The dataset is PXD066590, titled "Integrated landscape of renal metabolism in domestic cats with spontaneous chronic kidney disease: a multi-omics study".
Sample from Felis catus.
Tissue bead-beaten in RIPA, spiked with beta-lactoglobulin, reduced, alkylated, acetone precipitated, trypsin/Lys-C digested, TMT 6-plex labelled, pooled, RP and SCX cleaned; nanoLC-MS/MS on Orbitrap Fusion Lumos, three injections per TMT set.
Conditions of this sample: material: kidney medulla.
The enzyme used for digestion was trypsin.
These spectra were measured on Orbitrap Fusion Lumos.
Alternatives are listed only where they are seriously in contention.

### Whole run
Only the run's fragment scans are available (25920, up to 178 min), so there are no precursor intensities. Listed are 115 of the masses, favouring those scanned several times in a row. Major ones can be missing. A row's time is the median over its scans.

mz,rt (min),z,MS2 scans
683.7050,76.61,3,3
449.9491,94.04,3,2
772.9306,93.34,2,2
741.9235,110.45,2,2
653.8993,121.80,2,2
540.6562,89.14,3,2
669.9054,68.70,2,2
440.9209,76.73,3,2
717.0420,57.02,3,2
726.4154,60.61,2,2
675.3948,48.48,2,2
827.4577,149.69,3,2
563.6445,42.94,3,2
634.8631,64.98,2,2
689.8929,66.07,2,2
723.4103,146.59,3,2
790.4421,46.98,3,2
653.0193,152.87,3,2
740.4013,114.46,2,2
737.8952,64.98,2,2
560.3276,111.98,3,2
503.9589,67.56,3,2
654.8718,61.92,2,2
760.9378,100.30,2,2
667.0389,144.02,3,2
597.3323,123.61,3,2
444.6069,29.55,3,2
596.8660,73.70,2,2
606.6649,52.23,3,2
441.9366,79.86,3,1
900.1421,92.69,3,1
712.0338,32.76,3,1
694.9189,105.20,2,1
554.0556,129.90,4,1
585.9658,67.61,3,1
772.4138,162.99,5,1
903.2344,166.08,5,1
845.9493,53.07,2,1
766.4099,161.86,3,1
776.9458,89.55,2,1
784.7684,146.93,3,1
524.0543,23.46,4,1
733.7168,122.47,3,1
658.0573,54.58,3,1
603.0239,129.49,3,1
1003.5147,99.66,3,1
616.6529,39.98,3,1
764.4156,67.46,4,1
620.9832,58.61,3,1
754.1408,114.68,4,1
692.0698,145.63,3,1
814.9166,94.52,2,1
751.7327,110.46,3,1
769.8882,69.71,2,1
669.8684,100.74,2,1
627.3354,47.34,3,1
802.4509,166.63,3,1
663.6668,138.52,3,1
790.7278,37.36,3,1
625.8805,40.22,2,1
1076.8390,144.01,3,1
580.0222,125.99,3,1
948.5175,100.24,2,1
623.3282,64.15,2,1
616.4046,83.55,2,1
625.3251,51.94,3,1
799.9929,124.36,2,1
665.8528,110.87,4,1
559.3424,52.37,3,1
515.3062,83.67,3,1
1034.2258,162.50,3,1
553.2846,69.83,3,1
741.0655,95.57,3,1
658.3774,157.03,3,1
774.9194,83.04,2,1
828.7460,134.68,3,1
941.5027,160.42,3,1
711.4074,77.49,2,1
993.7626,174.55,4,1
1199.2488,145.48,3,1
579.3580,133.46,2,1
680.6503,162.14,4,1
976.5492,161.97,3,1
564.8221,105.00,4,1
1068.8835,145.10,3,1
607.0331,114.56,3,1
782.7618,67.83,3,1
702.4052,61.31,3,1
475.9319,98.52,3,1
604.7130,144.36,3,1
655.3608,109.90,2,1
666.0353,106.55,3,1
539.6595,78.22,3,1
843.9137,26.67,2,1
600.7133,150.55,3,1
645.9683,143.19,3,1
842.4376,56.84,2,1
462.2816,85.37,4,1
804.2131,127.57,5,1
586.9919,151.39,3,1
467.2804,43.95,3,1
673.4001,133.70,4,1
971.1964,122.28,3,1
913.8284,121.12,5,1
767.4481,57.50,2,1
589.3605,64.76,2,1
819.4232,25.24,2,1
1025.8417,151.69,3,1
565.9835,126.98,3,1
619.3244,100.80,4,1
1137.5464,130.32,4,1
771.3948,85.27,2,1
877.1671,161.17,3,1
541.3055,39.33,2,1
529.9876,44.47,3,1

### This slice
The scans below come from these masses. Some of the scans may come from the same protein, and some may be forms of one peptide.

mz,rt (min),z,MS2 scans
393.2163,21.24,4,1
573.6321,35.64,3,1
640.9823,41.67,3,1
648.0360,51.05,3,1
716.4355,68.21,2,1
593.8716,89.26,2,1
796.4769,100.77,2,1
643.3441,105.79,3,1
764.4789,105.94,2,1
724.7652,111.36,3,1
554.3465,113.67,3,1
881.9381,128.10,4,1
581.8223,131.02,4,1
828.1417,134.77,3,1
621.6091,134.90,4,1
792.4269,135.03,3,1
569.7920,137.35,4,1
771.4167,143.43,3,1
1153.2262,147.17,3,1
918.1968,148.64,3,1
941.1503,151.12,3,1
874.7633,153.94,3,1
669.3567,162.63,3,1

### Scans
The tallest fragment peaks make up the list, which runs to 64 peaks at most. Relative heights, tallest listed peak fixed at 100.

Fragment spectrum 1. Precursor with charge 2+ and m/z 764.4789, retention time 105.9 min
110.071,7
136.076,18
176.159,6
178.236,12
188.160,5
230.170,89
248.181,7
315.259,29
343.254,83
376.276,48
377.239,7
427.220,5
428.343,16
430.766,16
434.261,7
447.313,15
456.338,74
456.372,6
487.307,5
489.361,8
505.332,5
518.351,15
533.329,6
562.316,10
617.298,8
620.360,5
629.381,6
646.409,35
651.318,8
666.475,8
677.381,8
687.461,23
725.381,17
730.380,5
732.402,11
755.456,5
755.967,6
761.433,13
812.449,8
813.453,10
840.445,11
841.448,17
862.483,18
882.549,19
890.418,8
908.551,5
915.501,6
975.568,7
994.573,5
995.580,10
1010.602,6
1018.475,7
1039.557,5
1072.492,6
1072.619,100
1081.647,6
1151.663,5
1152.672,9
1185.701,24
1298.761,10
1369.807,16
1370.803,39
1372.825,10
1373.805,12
Annotation:
230.170 → whole tag
315.259 → a1
343.254 → b1
376.276 → y1
427.220 → int(PLTD)
428.343 → a2
447.313 → y2
456.338 → b2
518.351 → y3
629.381 → y4-NH3
646.409 → y4
666.475 → b4
755.967 → prec-NH3²⁺
761.433 → y5
862.483 → y6
882.549 → b6
975.568 → y7
1010.602 → b7
1072.619 → y8
1081.647 → b8
1152.672 → b9
1185.701 → y9
ID: [+229.1629]-LLPLTDQAAK[+229.1629]
Estimated confidence: confident
Source protein: Plectin (PYGM, A0ABI7VTX6)
Likely also present: [+229.1629]-FGVSGYPTIK[+229.1629] (2+, m/z 763.95): b2 434.261, y2 489.361, b3 533.329, b4 620.360, b5 677.381, y4 687.461, b6 840.445, y7 994.573

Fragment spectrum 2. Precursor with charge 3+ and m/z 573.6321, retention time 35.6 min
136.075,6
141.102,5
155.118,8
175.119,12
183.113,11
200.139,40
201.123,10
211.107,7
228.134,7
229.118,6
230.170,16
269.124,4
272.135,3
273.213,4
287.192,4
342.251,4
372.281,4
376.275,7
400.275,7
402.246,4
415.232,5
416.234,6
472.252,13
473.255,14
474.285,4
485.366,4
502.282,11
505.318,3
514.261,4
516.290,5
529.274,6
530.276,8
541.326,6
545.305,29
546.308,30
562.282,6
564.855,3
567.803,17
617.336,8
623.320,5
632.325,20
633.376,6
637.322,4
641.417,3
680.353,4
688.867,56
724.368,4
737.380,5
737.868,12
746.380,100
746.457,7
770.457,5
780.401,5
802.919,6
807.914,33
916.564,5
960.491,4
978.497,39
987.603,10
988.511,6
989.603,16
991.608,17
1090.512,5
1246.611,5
Annotation:
175.119 → y1
230.170 → whole tag
402.246 → y3
416.234 → b2
473.255 → b3
502.282 → a4
530.276 → b4
ID: [+229.1629]-EGGGEGRAGGGGGSQVR isolated at M+2
Estimated confidence: likely
Source protein: Plectin (PYGM, A0ABI7VTX6), if the peptide is right

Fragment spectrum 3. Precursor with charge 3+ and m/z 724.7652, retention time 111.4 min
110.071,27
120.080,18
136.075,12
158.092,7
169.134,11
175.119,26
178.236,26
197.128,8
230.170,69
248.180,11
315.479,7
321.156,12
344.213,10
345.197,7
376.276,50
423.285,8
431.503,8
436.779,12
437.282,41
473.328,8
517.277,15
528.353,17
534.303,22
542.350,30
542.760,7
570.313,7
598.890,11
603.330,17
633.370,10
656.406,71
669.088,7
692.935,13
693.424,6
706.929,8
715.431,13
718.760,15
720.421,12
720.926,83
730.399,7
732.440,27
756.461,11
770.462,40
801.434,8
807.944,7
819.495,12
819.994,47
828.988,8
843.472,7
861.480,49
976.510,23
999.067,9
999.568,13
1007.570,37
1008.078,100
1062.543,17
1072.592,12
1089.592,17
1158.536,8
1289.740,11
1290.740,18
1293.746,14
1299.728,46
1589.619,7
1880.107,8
Annotation:
136.075 → Y immonium
158.092 → y1-NH3
169.134 → int(VP-CO)
175.119 → y1
197.128 → int(VP)
230.170 → whole tag
321.156 → y2-NH3
344.213 → b1
437.282 → b4²⁺
517.277 → y4-NH3
534.303 → y4
542.350 → b6²⁺
598.890 → b7²⁺
633.370 → y5
656.406 → b8²⁺
718.760 → prec-H2O³⁺
720.926 → b9²⁺
732.440 → y6
770.462 → b10²⁺
819.994 → b11²⁺
843.472 → y7-H2O
861.480 → y7
976.510 → y8
1089.592 → y9
1299.728 → y11
ID: [+229.1629]-NATK[+229.1629]PLLDEVVPVYR
Estimated confidence: confident
Source protein: Acyl-CoA binding domain containing 3 (ACBD3, A0ABI7WT68)

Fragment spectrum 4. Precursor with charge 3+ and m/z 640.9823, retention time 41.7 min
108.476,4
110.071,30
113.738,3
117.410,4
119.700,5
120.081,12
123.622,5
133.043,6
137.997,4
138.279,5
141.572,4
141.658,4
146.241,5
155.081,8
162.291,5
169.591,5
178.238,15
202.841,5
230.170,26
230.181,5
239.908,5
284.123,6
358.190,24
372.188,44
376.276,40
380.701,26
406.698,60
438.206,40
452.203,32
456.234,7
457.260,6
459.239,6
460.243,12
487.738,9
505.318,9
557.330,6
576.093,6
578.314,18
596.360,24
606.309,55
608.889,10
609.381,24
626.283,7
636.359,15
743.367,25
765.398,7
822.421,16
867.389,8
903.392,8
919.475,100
Annotation:
110.071 → H immonium
120.081 → F immonium
133.043 → C(cam) immonium
155.081 → int(PG)
230.170 → whole tag
284.123 → int(PGE)
372.188 → b5²⁺
376.276 → y1
452.203 → b6²⁺
459.239 → b3
460.243 → y6²⁺
505.318 → y2
578.314 → a4
606.309 → b4
636.359 → y3
743.367 → b5
765.398 → y4
822.421 → y5
903.392 → b6
919.475 → y6
ID: [+229.1629]-GDGFHC[+57.0215]VPGEMEK[+229.1629]
Estimated confidence: confident
Source protein: Nidogen 1 (NID1, A0ABI7YTU5)

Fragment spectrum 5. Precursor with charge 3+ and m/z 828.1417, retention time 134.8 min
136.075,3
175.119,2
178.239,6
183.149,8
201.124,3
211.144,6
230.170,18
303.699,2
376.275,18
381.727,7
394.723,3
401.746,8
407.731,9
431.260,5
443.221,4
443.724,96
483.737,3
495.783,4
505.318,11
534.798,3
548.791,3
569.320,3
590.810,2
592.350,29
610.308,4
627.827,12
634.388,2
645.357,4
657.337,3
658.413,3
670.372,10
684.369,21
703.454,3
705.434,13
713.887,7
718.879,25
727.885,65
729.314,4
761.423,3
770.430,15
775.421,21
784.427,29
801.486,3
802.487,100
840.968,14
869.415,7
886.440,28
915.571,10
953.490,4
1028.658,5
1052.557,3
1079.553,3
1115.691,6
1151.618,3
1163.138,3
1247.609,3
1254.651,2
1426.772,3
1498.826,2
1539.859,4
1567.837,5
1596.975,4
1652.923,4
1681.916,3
Annotation:
183.149 → int(PL-CO)
201.124 → int(LS)
211.144 → int(PL)
230.170 → whole tag
376.275 → y1
401.746 → y5²⁺
443.724 → b5²⁺
483.737 → b6-NH3²⁺
505.318 → y2
548.791 → b7²⁺
592.350 → y3
627.827 → b9²⁺
657.337 → b3-NH3
684.369 → b10²⁺
705.434 → y4
718.879 → b11-H2O²⁺
727.885 → b11²⁺
775.421 → b12-H2O²⁺
784.427 → b12²⁺
802.487 → y5
840.968 → b13²⁺
869.415 → b5-NH3
886.440 → b5
915.571 → y6
1028.658 → y7
1079.553 → b7-NH3
1115.691 → y8
1254.651 → b9
1539.859 → a12
1567.837 → b12
1596.975 → y13
ID: [+229.1629]-QC[+57.0215]RPDPLTGLSLLPLSEK[+229.1629]
Estimated confidence: confident
Source protein: Plectin (PYGM, A0ABI7VTX6)

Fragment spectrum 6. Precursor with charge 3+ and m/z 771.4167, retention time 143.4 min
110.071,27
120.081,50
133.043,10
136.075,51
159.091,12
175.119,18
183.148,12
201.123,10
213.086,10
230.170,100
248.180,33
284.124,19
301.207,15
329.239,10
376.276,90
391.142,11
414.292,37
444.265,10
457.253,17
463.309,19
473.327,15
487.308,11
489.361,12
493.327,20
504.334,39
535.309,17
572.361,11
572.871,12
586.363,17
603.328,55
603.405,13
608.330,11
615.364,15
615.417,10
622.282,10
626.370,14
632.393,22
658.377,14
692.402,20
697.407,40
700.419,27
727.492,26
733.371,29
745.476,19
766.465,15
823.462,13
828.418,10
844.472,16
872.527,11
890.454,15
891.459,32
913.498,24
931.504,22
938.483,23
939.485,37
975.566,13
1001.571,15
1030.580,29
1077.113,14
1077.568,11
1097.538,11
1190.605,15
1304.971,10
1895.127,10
Annotation:
120.081 → F immonium
133.043 → C(cam) immonium
230.170 → whole tag
284.124 → int(PGE)
301.207 → b1
376.276 → y1
414.292 → b2
487.308 → y2-NH3
504.334 → y2
615.364 → y3-NH3
632.393 → y3
697.407 → b5
745.476 → y4
844.472 → b6
913.498 → b7-H2O
931.504 → b7
975.566 → y6
1030.580 → b8
1190.605 → b9
ID: [+229.1629]-ALPGEFSVC[+57.0215]FTELQQK[+229.1629]
Estimated confidence: confident
Source protein: 2'-5' oligoadenylate synthase (OAS2, A0ABI7Y4I1)

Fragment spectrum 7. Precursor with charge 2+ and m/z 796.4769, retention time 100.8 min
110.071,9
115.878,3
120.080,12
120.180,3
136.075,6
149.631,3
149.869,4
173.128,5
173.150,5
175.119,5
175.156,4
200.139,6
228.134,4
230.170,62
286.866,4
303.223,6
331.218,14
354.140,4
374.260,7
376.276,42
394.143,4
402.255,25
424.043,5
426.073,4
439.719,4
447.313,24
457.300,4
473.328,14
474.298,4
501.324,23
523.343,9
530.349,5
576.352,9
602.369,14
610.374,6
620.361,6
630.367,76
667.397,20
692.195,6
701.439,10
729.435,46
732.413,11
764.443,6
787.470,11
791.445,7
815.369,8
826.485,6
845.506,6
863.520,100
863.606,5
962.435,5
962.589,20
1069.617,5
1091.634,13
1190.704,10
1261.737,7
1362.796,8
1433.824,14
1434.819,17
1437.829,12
Annotation:
120.080 → F immonium
230.170 → whole tag
303.223 → a1
331.218 → b1
374.260 → a2
376.276 → y1
402.255 → b2
473.328 → a3
501.324 → b3
523.343 → y2
602.369 → a4
610.374 → y3
630.367 → b4
667.397 → y4
701.439 → a5
729.435 → b5
787.470 → prec-H2O²⁺
826.485 → b6
845.506 → y6-H2O
863.520 → y6
962.589 → y7
1069.617 → b9
1091.634 → y8
1190.704 → y9
1261.737 → y10
ID: [+229.1629]-TAVEVPVGSFK[+229.1629]
Estimated confidence: confident
Source protein: Plectin (PYGM, A0ABI7VTX6)

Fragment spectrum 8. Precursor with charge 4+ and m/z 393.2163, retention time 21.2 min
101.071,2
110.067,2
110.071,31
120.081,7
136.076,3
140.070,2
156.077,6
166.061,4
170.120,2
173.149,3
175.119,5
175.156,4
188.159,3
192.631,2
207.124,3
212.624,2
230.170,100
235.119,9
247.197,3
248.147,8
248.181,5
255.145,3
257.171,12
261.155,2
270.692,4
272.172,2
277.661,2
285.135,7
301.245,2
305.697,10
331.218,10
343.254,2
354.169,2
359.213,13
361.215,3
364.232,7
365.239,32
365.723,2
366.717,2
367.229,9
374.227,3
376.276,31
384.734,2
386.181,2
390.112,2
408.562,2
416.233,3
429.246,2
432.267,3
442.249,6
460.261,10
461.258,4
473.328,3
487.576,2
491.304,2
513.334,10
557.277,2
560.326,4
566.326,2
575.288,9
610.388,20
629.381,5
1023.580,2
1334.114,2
Annotation:
110.071 → H immonium
120.081 → F immonium
230.170 → whole tag
257.171 → y2²⁺
305.697 → y3²⁺
331.218 → a1
359.213 → b1
374.227 → y4²⁺
376.276 → y1
386.181 → int(TFH)
432.267 → a2
442.249 → b2-H2O
460.261 → b2
513.334 → y2
557.277 → b3-H2O
575.288 → b3
610.388 → y3
ID: [+229.1629]-ETDTFHPHK[+229.1629]
Estimated confidence: confident
Source protein: Nidogen 1 (NID1, A0ABI7YTU5)

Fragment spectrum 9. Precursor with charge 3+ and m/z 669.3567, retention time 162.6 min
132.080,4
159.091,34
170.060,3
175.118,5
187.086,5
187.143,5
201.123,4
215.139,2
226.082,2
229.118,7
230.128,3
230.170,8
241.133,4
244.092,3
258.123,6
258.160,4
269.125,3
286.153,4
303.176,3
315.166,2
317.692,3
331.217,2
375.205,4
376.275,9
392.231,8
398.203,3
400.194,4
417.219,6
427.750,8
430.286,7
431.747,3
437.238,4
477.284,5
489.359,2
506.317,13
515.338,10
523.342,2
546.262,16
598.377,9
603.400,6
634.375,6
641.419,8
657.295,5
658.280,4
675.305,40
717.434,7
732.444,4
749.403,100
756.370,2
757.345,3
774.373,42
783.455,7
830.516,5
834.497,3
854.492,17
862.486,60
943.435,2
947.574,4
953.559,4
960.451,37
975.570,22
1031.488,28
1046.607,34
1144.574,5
Annotation:
159.091 → W immonium
175.118 → y1
201.123 → int(DL-CO)
229.118 → int(DL)
230.128 → int(AW-CO)
230.170 → whole tag
244.092 → int(QD)
258.123 → int(AW)
286.153 → y2-NH3
303.176 → y2
400.194 → y3-NH3
417.219 → y3
506.317 → b2
546.262 → y4
634.375 → b3
657.295 → y5-H2O
658.280 → y5-NH3
675.305 → y5
749.403 → b4
756.370 → y6-H2O
757.345 → y6-NH3
774.373 → y6
862.486 → b5
947.574 → a6
960.451 → y7
975.570 → b6
1031.488 → y8
1046.607 → b7
1144.574 → y9
ID: [+229.1629]-YLQDLLAWVEENQR
Estimated confidence: confident
Source protein: Plectin (PYGM, A0ABI7VTX6)

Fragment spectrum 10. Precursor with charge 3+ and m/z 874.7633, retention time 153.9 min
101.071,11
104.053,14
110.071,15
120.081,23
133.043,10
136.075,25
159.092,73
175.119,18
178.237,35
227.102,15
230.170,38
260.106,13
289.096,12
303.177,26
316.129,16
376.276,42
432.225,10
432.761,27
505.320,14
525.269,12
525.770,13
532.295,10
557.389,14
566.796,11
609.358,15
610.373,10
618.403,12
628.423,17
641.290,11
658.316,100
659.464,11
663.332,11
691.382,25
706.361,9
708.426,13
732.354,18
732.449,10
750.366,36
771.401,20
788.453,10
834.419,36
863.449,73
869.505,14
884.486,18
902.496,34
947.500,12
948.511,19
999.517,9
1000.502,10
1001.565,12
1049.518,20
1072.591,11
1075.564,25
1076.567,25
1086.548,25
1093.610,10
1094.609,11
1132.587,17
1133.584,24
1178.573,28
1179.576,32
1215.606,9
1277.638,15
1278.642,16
Annotation:
101.071 → Q immonium
104.053 → M immonium
159.092 → W immonium
175.119 → y1
227.102 → int(PE)
230.170 → whole tag
260.106 → int(MQ)
303.177 → y2
316.129 → int(WE)
432.225 → y3
532.295 → b4
641.290 → y5-NH3
658.316 → y5
663.332 → b5
732.354 → b6-H2O
750.366 → b6
771.401 → y6
863.449 → b7
884.486 → y7
999.517 → y8
1049.518 → b8
1086.548 → y9
1178.573 → b9
1179.576 → b9 isotope
1277.638 → b10
1278.642 → b10 isotope
ID: [+229.1629]-GGSTMSLWEVMQSDLIPEEQR
Estimated confidence: confident
Source protein: Plectin (PYGM, A0ABI7VTX6)

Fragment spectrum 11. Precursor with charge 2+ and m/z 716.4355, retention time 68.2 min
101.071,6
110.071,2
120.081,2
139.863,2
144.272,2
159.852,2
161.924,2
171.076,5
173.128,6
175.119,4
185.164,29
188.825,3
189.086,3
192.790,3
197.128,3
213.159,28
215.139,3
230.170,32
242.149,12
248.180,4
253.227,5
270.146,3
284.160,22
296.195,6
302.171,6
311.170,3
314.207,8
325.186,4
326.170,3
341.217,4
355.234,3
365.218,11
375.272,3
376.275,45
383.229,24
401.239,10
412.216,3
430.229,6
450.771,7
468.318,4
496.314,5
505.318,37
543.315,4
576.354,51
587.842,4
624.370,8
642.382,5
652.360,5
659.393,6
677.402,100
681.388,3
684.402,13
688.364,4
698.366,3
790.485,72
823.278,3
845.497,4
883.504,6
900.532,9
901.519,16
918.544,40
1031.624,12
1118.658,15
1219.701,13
Annotation:
101.071 → Q immonium
171.076 → int(TS-H2O)
185.164 → a2
189.086 → int(TS)
197.128 → int(IT-H2O)
213.159 → b2
215.139 → int(IT)
230.170 → whole tag
242.149 → int(LQ)
284.160 → int(ITS-H2O)
296.195 → b3-H2O
302.171 → int(ITS)
314.207 → b3
355.234 → int(LQL)
376.275 → y1
383.229 → b4-H2O
401.239 → b4
430.229 → int(TSLQ)
450.771 → y6-H2O²⁺
496.314 → b5-H2O
505.318 → y2
576.354 → y3
624.370 → b6-H2O
642.382 → b6
659.393 → y4-H2O
677.402 → y4
790.485 → y5
900.532 → y6-H2O
901.519 → y6-NH3
918.544 → y6
1031.624 → y7
1118.658 → y8
1219.701 → y9
ID: VITSLQLTAEK[+229.1629]
Estimated confidence: confident
Source protein: Peroxiredoxin-6 (PRDX6, A0ABI7WDJ7)

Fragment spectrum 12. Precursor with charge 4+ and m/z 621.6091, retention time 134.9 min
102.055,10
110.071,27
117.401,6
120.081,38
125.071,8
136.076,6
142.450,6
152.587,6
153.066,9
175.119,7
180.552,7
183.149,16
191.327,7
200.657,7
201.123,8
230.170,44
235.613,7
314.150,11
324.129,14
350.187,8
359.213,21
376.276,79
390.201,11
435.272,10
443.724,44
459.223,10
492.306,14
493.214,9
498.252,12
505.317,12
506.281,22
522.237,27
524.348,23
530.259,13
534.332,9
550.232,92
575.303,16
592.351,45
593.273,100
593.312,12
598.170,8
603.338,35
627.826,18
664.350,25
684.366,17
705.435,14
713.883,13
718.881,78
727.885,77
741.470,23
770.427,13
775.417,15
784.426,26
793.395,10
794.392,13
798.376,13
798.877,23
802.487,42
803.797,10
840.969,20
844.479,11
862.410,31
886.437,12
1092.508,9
Annotation:
102.055 → E immonium
230.170 → whole tag
376.276 → y1
443.724 → b5²⁺
505.317 → y2
592.351 → y3
627.826 → b9²⁺
684.366 → b10²⁺
705.435 → y4
718.881 → b11-H2O²⁺
727.885 → b11²⁺
775.417 → b12-H2O²⁺
784.426 → b12²⁺
802.487 → y5
840.969 → b13²⁺
886.437 → b5
ID: [+229.1629]-QC[+57.0215]RPDPLTGLSLLPLSEK[+229.1629] isolated at M+1
Estimated confidence: confident
Source protein: Plectin (PYGM, A0ABI7VTX6)

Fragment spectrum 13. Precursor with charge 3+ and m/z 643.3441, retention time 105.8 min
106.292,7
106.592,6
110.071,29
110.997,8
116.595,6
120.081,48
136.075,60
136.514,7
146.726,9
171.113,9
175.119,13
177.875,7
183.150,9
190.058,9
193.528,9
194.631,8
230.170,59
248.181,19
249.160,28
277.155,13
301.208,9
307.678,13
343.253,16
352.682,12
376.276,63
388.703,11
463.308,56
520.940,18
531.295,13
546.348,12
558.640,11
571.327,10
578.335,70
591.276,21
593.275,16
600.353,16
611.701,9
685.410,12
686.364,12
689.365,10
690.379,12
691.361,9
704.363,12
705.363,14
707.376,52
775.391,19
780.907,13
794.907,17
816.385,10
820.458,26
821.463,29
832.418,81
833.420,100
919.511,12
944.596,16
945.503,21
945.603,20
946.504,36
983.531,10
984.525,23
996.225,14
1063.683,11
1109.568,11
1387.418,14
Annotation:
136.075 → Y immonium
230.170 → whole tag
376.276 → y1
463.308 → y2
578.335 → y3
591.276 → b4
689.365 → y4-H2O
704.363 → b5
707.376 → y4
775.391 → b6
820.458 → y5
832.418 → b7
945.503 → b8
983.531 → y6
ID: [+229.1629]-GSGC[+57.0215]LAGIYLEDSK[+229.1629]
Estimated confidence: confident
Source protein: Plectin (PYGM, A0ABI7VTX6)

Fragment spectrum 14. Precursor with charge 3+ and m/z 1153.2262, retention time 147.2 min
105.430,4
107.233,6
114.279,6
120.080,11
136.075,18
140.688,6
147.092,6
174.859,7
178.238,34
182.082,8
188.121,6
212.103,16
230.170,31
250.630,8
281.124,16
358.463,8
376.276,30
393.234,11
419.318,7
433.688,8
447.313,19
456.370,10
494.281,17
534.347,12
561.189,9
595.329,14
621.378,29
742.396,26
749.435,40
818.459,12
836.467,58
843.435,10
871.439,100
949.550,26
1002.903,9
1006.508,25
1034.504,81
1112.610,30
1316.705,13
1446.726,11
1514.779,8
Annotation:
120.080 → F immonium
136.075 → Y immonium
212.103 → int(PN)
230.170 → whole tag
376.276 → y1
393.234 → b1
447.313 → y2
494.281 → b2
534.347 → y3
595.329 → b3
621.378 → y4
742.396 → b4
749.435 → y6
818.459 → y7-H2O
836.467 → y7
871.439 → b5
949.550 → y8
1006.508 → a6
1034.504 → b6
1112.610 → y9
1316.705 → y11
1514.779 → y13-NH3
ID: [+229.1629]-YTTFEYPNSISFSC[+57.0215]NTGFYLSGASSAK[+229.1629]
Estimated confidence: confident
Source protein: Beta-2-glycoprotein 1 (APOH, A0ABI7X0U0)

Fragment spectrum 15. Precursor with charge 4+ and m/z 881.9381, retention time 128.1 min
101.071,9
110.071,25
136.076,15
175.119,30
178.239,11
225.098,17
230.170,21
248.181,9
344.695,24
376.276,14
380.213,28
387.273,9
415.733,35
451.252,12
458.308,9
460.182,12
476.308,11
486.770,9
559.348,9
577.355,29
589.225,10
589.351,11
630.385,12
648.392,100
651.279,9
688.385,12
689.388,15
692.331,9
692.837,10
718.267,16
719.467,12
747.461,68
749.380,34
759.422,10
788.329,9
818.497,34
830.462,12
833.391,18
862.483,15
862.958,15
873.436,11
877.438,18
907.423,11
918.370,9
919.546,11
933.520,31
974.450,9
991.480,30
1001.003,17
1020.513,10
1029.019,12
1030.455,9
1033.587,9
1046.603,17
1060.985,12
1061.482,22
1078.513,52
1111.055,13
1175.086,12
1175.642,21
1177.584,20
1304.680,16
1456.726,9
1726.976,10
Annotation:
101.071 → Q immonium
110.071 → H immonium
136.076 → Y immonium
175.119 → y1
230.170 → whole tag
387.273 → y3
458.308 → y4
476.308 → b2
559.348 → b3-H2O
577.355 → b3
589.351 → y5
630.385 → b4-H2O
648.392 → b4
719.467 → a5
747.461 → b5
749.380 → y6
818.497 → b6
877.438 → y7
919.546 → b7
974.450 → y8-NH3
991.480 → y8
1020.513 → b18-NH3²⁺
1029.019 → b18²⁺
1033.587 → b9
1061.482 → y9-NH3
1078.513 → y9
1177.584 → y10
ID: [+229.1629]-FVTAVATGGPDNQVHFEGYQVSNQC[+57.0215]MALVR
Estimated confidence: confident
Source protein: NPL4 homolog, ubiquitin recognition factor (NPLOC4, A0ABI7ZIV0)

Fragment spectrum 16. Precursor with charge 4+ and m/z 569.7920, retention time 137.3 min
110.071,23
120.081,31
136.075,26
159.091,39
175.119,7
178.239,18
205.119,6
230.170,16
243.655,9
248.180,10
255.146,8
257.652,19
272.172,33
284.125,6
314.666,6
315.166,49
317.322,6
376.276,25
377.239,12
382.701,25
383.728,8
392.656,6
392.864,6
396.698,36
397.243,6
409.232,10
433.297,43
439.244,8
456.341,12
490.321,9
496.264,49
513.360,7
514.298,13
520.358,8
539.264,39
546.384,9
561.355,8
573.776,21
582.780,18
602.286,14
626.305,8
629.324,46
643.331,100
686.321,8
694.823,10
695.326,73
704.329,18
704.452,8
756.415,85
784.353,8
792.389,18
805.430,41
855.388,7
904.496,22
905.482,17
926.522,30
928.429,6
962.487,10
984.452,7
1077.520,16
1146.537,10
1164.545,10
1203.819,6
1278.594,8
Annotation:
110.071 → H immonium
120.081 → F immonium
136.075 → Y immonium
159.091 → W immonium
175.119 → y1
205.119 → y3²⁺
230.170 → whole tag
255.146 → y2-NH3
257.652 → b2²⁺
272.172 → y2
315.166 → b3²⁺
377.239 → b1
396.698 → b4²⁺
409.232 → y3
496.264 → y4
514.298 → b2
539.264 → b7²⁺
573.776 → b8-H2O²⁺
582.780 → b8²⁺
626.305 → y5-NH3
629.324 → b3
643.331 → y5
695.326 → b10-H2O²⁺
704.329 → b10²⁺
756.415 → y6
792.389 → b4
926.522 → y8
962.487 → b6
1077.520 → b7
1146.537 → b8-H2O
1164.545 → b8
ID: [+229.1629]-FHDYLGDSWGILFSHPR
Estimated confidence: confident
Source protein: Peroxiredoxin-6 (PRDX6, A0ABI7WDJ7)

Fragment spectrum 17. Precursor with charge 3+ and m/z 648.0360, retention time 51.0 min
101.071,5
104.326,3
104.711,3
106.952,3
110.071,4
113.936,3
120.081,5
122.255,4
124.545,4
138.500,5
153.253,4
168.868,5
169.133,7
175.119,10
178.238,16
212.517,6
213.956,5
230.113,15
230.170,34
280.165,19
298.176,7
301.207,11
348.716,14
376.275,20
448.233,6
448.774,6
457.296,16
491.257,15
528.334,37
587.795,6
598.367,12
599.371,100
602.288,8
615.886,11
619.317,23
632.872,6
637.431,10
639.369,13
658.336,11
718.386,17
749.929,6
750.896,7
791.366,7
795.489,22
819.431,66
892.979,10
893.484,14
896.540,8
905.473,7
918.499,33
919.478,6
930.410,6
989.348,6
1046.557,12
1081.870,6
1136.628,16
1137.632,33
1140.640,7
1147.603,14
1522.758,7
Annotation:
101.071 → Q immonium
175.119 → y1
230.113 → int(TQ)
230.170 → whole tag
280.165 → int(PVT-H2O)
298.176 → int(PVT)
301.207 → b1
457.296 → b3
491.257 → y4
528.334 → b4
599.371 → b5
602.288 → y5-NH3
619.317 → y5
718.386 → y6
795.489 → b7
819.431 → y7
896.540 → b8
918.499 → y8
1046.557 → y9
1147.603 → y10
ID: [+229.1629]-AGVAAPVTQVTVQSTQR
Estimated confidence: confident
Source protein: Plectin (PYGM, A0ABI7VTX6)

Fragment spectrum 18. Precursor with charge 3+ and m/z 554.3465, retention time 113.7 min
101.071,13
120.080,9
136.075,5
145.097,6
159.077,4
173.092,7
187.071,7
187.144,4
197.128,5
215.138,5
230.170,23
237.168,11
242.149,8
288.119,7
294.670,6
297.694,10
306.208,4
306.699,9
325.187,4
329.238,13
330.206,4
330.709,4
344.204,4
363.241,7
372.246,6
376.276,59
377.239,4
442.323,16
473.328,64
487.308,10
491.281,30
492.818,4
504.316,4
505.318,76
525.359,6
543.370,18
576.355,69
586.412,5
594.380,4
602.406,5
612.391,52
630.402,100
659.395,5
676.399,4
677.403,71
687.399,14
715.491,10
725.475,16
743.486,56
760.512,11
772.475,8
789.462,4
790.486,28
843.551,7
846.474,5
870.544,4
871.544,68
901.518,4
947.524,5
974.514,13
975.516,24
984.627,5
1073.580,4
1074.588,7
Relative to scan 11, the neutral mass is about 229.16 Da heavier. Shared peaks include scan 11's y1, y2, y3, y4 and y5. Shifted by that mass: scan 11's b2 to 442.323, b3 to 543.370, b4 to 630.402, b6 to 871.544.
Annotation:
101.071 → Q immonium
145.097 → int(TA-CO)
173.092 → int(TA)
187.144 → int(IT-CO)
197.128 → int(IT-H2O)
215.138 → int(IT)
230.170 → whole tag
242.149 → int(LQ)
329.238 → b1
376.276 → y1
442.323 → b2
487.308 → y2-H2O
505.318 → y2
525.359 → b3-H2O
543.370 → b3
576.355 → y3
602.406 → a4
612.391 → b4-H2O
630.402 → b4
659.395 → y4-H2O
677.403 → y4
715.491 → a5
725.475 → b5-H2O
743.486 → b5
772.475 → y5-H2O
790.486 → y5
843.551 → a6
871.544 → b6
901.518 → y6-NH3
984.627 → b7
ID: [+229.1629]-VITSLQLTAEK[+229.1629]
Estimated confidence: confident
Source protein: Peroxiredoxin-6 (PRDX6, A0ABI7WDJ7)

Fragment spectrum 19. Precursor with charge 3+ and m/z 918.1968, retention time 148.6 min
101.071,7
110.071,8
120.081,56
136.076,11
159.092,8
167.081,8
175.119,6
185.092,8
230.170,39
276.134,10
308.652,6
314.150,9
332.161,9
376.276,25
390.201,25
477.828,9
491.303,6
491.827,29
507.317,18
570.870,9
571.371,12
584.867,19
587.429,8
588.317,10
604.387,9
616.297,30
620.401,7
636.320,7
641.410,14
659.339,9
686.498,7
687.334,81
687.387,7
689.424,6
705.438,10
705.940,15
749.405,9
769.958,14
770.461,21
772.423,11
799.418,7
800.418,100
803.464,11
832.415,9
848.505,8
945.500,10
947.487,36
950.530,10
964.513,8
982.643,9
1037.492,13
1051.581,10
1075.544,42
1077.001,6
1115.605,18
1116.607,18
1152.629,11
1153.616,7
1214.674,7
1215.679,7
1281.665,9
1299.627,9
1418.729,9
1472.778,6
Annotation:
101.071 → Q immonium
159.092 → W immonium
175.119 → y1
230.170 → whole tag
491.827 → b5²⁺
584.867 → b6²⁺
587.429 → b1
641.410 → b7²⁺
686.498 → b2
705.438 → b8²⁺
705.940 → b8²⁺ isotope
769.958 → b9²⁺
770.461 → b9²⁺ isotope
832.415 → y7
945.500 → y8
982.643 → b5
1115.605 → y10
1116.607 → y10 isotope
1214.674 → y11
1215.679 → y11 isotope
ID: [+229.1629]-K[+229.1629]VPAQWLQEVGILSAEELQR
Estimated confidence: confident
Source protein: Plectin (PYGM, A0ABI7VTX6)

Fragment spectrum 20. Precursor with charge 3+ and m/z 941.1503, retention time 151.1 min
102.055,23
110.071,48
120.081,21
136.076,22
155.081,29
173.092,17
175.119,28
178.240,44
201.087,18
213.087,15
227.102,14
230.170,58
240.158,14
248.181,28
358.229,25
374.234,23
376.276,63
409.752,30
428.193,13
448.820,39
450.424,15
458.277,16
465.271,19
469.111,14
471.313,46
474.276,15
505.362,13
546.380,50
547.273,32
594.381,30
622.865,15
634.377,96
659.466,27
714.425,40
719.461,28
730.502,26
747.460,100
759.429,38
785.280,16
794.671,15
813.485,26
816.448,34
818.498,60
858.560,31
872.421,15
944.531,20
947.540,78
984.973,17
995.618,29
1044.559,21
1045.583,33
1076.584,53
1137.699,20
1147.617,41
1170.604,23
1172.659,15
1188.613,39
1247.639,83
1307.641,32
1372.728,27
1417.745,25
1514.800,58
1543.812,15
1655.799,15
Annotation:
102.055 → E immonium
136.076 → Y immonium
155.081 → int(PG)
173.092 → int(AE-CO)
175.119 → y1
201.087 → int(AE)
230.170 → whole tag
358.229 → b2
471.313 → b3
634.377 → b4
714.425 → y6
719.461 → a5
747.460 → b5
818.498 → b6
944.531 → y8
947.540 → b7
1045.583 → y9
1076.584 → b8
1147.617 → b9
1247.639 → y11
1307.641 → b10
1417.745 → y13
1514.800 → y14
ID: [+229.1629]-GAIYLAEEAC[+57.0215]PGISDTMVAQLVQR
Estimated confidence: confident
Source protein: non-specific serine/threonine protein kinase (STK24, A0ABI7YMS3)
Likely also present: [+229.1629]-MGEIVGLDGSIAVTLAAHQAIGLK[+229.1629] (3+, m/z 941.54): y1 376.276, y3 546.380, b3 547.273, y4 659.466, y5 730.502, b5 759.429, b6 816.448, y6 858.560, y7 995.618, b8 1044.559, y9 1137.699, b10 1188.613, b12 1372.728

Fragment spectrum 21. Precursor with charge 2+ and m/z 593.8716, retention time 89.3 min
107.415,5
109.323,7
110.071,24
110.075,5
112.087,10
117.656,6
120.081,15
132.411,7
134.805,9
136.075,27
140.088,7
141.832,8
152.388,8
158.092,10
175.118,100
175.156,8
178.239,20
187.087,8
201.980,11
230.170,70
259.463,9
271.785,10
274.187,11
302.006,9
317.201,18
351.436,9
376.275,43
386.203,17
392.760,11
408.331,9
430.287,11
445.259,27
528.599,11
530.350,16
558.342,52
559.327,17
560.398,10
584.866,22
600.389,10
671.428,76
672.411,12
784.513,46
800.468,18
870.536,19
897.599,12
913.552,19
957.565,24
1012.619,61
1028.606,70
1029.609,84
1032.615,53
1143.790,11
Annotation:
112.087 → R-NH3 immonium
158.092 → y1-NH3
175.118 → y1
230.170 → whole tag
274.187 → y2
584.866 → prec-H2O²⁺
600.389 → b3
671.428 → b4
800.468 → b5
913.552 → b6
1012.619 → b7
ID: K[+229.1629]IEAEIVR
Estimated confidence: possible
Also possible: [+229.1629]-SQLLILDR - unlikely; [+229.1629]-KIEAEIVR - unlikely
Source protein: sphinganine-1-phosphate aldolase (SGPL1, A0ABI7XME8), if the peptide is right

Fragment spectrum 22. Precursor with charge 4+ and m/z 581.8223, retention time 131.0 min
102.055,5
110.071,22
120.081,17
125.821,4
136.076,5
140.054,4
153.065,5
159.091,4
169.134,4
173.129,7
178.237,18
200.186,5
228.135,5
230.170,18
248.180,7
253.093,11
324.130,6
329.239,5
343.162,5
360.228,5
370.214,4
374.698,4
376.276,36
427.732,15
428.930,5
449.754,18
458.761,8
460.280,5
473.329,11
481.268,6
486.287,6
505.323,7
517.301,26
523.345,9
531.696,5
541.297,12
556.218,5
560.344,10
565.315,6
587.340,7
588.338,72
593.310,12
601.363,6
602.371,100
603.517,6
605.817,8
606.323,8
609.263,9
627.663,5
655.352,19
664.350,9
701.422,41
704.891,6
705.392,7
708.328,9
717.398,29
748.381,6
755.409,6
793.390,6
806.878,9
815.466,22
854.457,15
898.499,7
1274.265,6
Annotation:
102.055 → E immonium
110.071 → H immonium
228.135 → int(LN)
230.170 → whole tag
253.093 → int(HD)
329.239 → b1
343.162 → int(VEN)
376.276 → y1
427.732 → y5²⁺
460.280 → b2
505.323 → y2
517.301 → b3
541.297 → y7²⁺
560.344 → a4
588.338 → b4
602.371 → y3
605.817 → y8²⁺
606.323 → y8²⁺ isotope
655.352 → y9²⁺
701.422 → b5
704.891 → y10²⁺
705.392 → y10²⁺ isotope
717.398 → y4
755.409 → y11²⁺
815.466 → b6
854.457 → y5
898.499 → b7-H2O
ID: [+229.1629]-VMGALNTVVENLHDPEK[+229.1629]
Estimated confidence: confident
Source protein: superoxide dismutase (CYGB, A0ABI7YZ98)

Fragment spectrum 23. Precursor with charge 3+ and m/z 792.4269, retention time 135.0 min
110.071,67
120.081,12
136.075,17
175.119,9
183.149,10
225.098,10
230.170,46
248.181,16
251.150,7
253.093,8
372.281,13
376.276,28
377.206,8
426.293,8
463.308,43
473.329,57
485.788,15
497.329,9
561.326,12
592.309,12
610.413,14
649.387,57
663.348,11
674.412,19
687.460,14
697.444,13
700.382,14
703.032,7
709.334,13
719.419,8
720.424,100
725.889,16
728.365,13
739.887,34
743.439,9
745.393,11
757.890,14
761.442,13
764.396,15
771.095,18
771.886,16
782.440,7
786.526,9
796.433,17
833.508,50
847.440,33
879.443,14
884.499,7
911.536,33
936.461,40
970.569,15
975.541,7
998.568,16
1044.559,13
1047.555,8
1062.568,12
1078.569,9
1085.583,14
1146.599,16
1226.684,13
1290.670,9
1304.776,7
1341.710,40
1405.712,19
Annotation:
110.071 → H immonium
225.098 → int(DH-CO)
230.170 → whole tag
251.150 → int(HL)
253.093 → int(DH)
376.276 → y1
377.206 → b1
426.293 → b2-CH4SO
463.308 → y2
485.788 → y6²⁺
497.329 → b3-CH4SO
561.326 → b3
610.413 → b4-CH4SO
649.387 → y3
674.412 → b4
697.444 → b5-CH4SO
720.424 → y4
743.439 → b5-H2O
761.442 → b5
771.095 → prec-CH4SO³⁺
771.886 → b12²⁺
833.508 → y5
911.536 → b7-CH4SO
970.569 → y6
975.541 → b7
998.568 → b8-CH4SO
1044.559 → b8-H2O
1062.568 → b8
1085.583 → y7
1226.684 → b10-CH4SO
1290.670 → b10
1341.710 → b11-CH4SO
1405.712 → b11
ID: [+229.1629]-M[+15.9949]IALSVDSVEDHLAWSK[+229.1629]
Estimated confidence: confident
Source protein: Peroxiredoxin-6 (PRDX6, A0ABI7WDJ7)
Likely also present: [+229.1629]-GSYGDLGGPIITTQVTIPK[+229.1629] (3+, m/z 792.46): y2 473.329, y4 687.460, b5 709.334, y5 786.526, b7 879.443, b8 936.461, b10 1146.599

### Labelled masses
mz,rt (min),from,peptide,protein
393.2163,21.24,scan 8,[+229.1629]-ETDTFHPHK[+229.1629],NID1
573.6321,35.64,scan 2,[+229.1629]-EGGGEGRAGGGGGSQVR isolated at M+2 (uncertain),"PYGM, if the peptide is right"
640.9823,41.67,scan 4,[+229.1629]-GDGFHC[+57.0215]VPGEMEK[+229.1629],NID1
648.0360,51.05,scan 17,[+229.1629]-AGVAAPVTQVTVQSTQR,PYGM
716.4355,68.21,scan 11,VITSLQLTAEK[+229.1629],PRDX6
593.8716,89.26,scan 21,K[+229.1629]IEAEIVR (uncertain),"SGPL1, if the peptide is right"
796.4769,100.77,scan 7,[+229.1629]-TAVEVPVGSFK[+229.1629],PYGM
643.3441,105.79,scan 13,[+229.1629]-GSGC[+57.0215]LAGIYLEDSK[+229.1629],PYGM
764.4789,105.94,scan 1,[+229.1629]-LLPLTDQAAK[+229.1629],PYGM
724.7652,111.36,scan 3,[+229.1629]-NATK[+229.1629]PLLDEVVPVYR,ACBD3
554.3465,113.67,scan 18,[+229.1629]-VITSLQLTAEK[+229.1629],PRDX6
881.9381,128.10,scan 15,[+229.1629]-FVTAVATGGPDNQVHFEGYQVSNQC[+57.0215]MALVR,NPLOC4
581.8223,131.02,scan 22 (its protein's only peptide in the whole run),[+229.1629]-VMGALNTVVENLHDPEK[+229.1629],CYGB (rests on one peptide)
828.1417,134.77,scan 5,[+229.1629]-QC[+57.0215]RPDPLTGLSLLPLSEK[+229.1629],PYGM
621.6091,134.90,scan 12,[+229.1629]-QC[+57.0215]RPDPLTGLSLLPLSEK[+229.1629] isolated at M+1,PYGM
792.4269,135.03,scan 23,[+229.1629]-M[+15.9949]IALSVDSVEDHLAWSK[+229.1629],PRDX6
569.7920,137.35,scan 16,[+229.1629]-FHDYLGDSWGILFSHPR,PRDX6
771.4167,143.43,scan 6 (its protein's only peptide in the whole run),[+229.1629]-ALPGEFSVC[+57.0215]FTELQQK[+229.1629],OAS2 (rests on one peptide)
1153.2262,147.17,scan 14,[+229.1629]-YTTFEYPNSISFSC[+57.0215]NTGFYLSGASSAK[+229.1629],APOH
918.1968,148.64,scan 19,[+229.1629]-K[+229.1629]VPAQWLQEVGILSAEELQR,PYGM
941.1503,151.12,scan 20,[+229.1629]-GAIYLAEEAC[+57.0215]PGISDTMVAQLVQR,STK24
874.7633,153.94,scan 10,[+229.1629]-GGSTMSLWEVMQSDLIPEEQR,PYGM
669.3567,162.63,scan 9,[+229.1629]-YLQDLLAWVEENQR,PYGM

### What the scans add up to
- Scans 1, 5, 7, 9, 10, 12, 13, 17 and 19: 8 peptides of Plectin (PYGM, A0ABI7VTX6). These scans cover residues 883-899, 910-923, 3038-3057, 3267-3276, 3584-3601, 3623-3633, 3739-3752 and 3967-3987 of its 4933 residues. Scan 2 may belong here too.
- Scans 4 and 8: 2 peptides of Nidogen 1 (NID1, A0ABI7YTU5). These scans cover residues 834-846 and 1180-1188 of its 1267 residues.
- Scans 11, 16, 18 and 23: 3 peptides of Peroxiredoxin-6 (PRDX6, A0ABI7WDJ7). These scans cover residues 25-41, 68-84 and 163-173 of its 224 residues.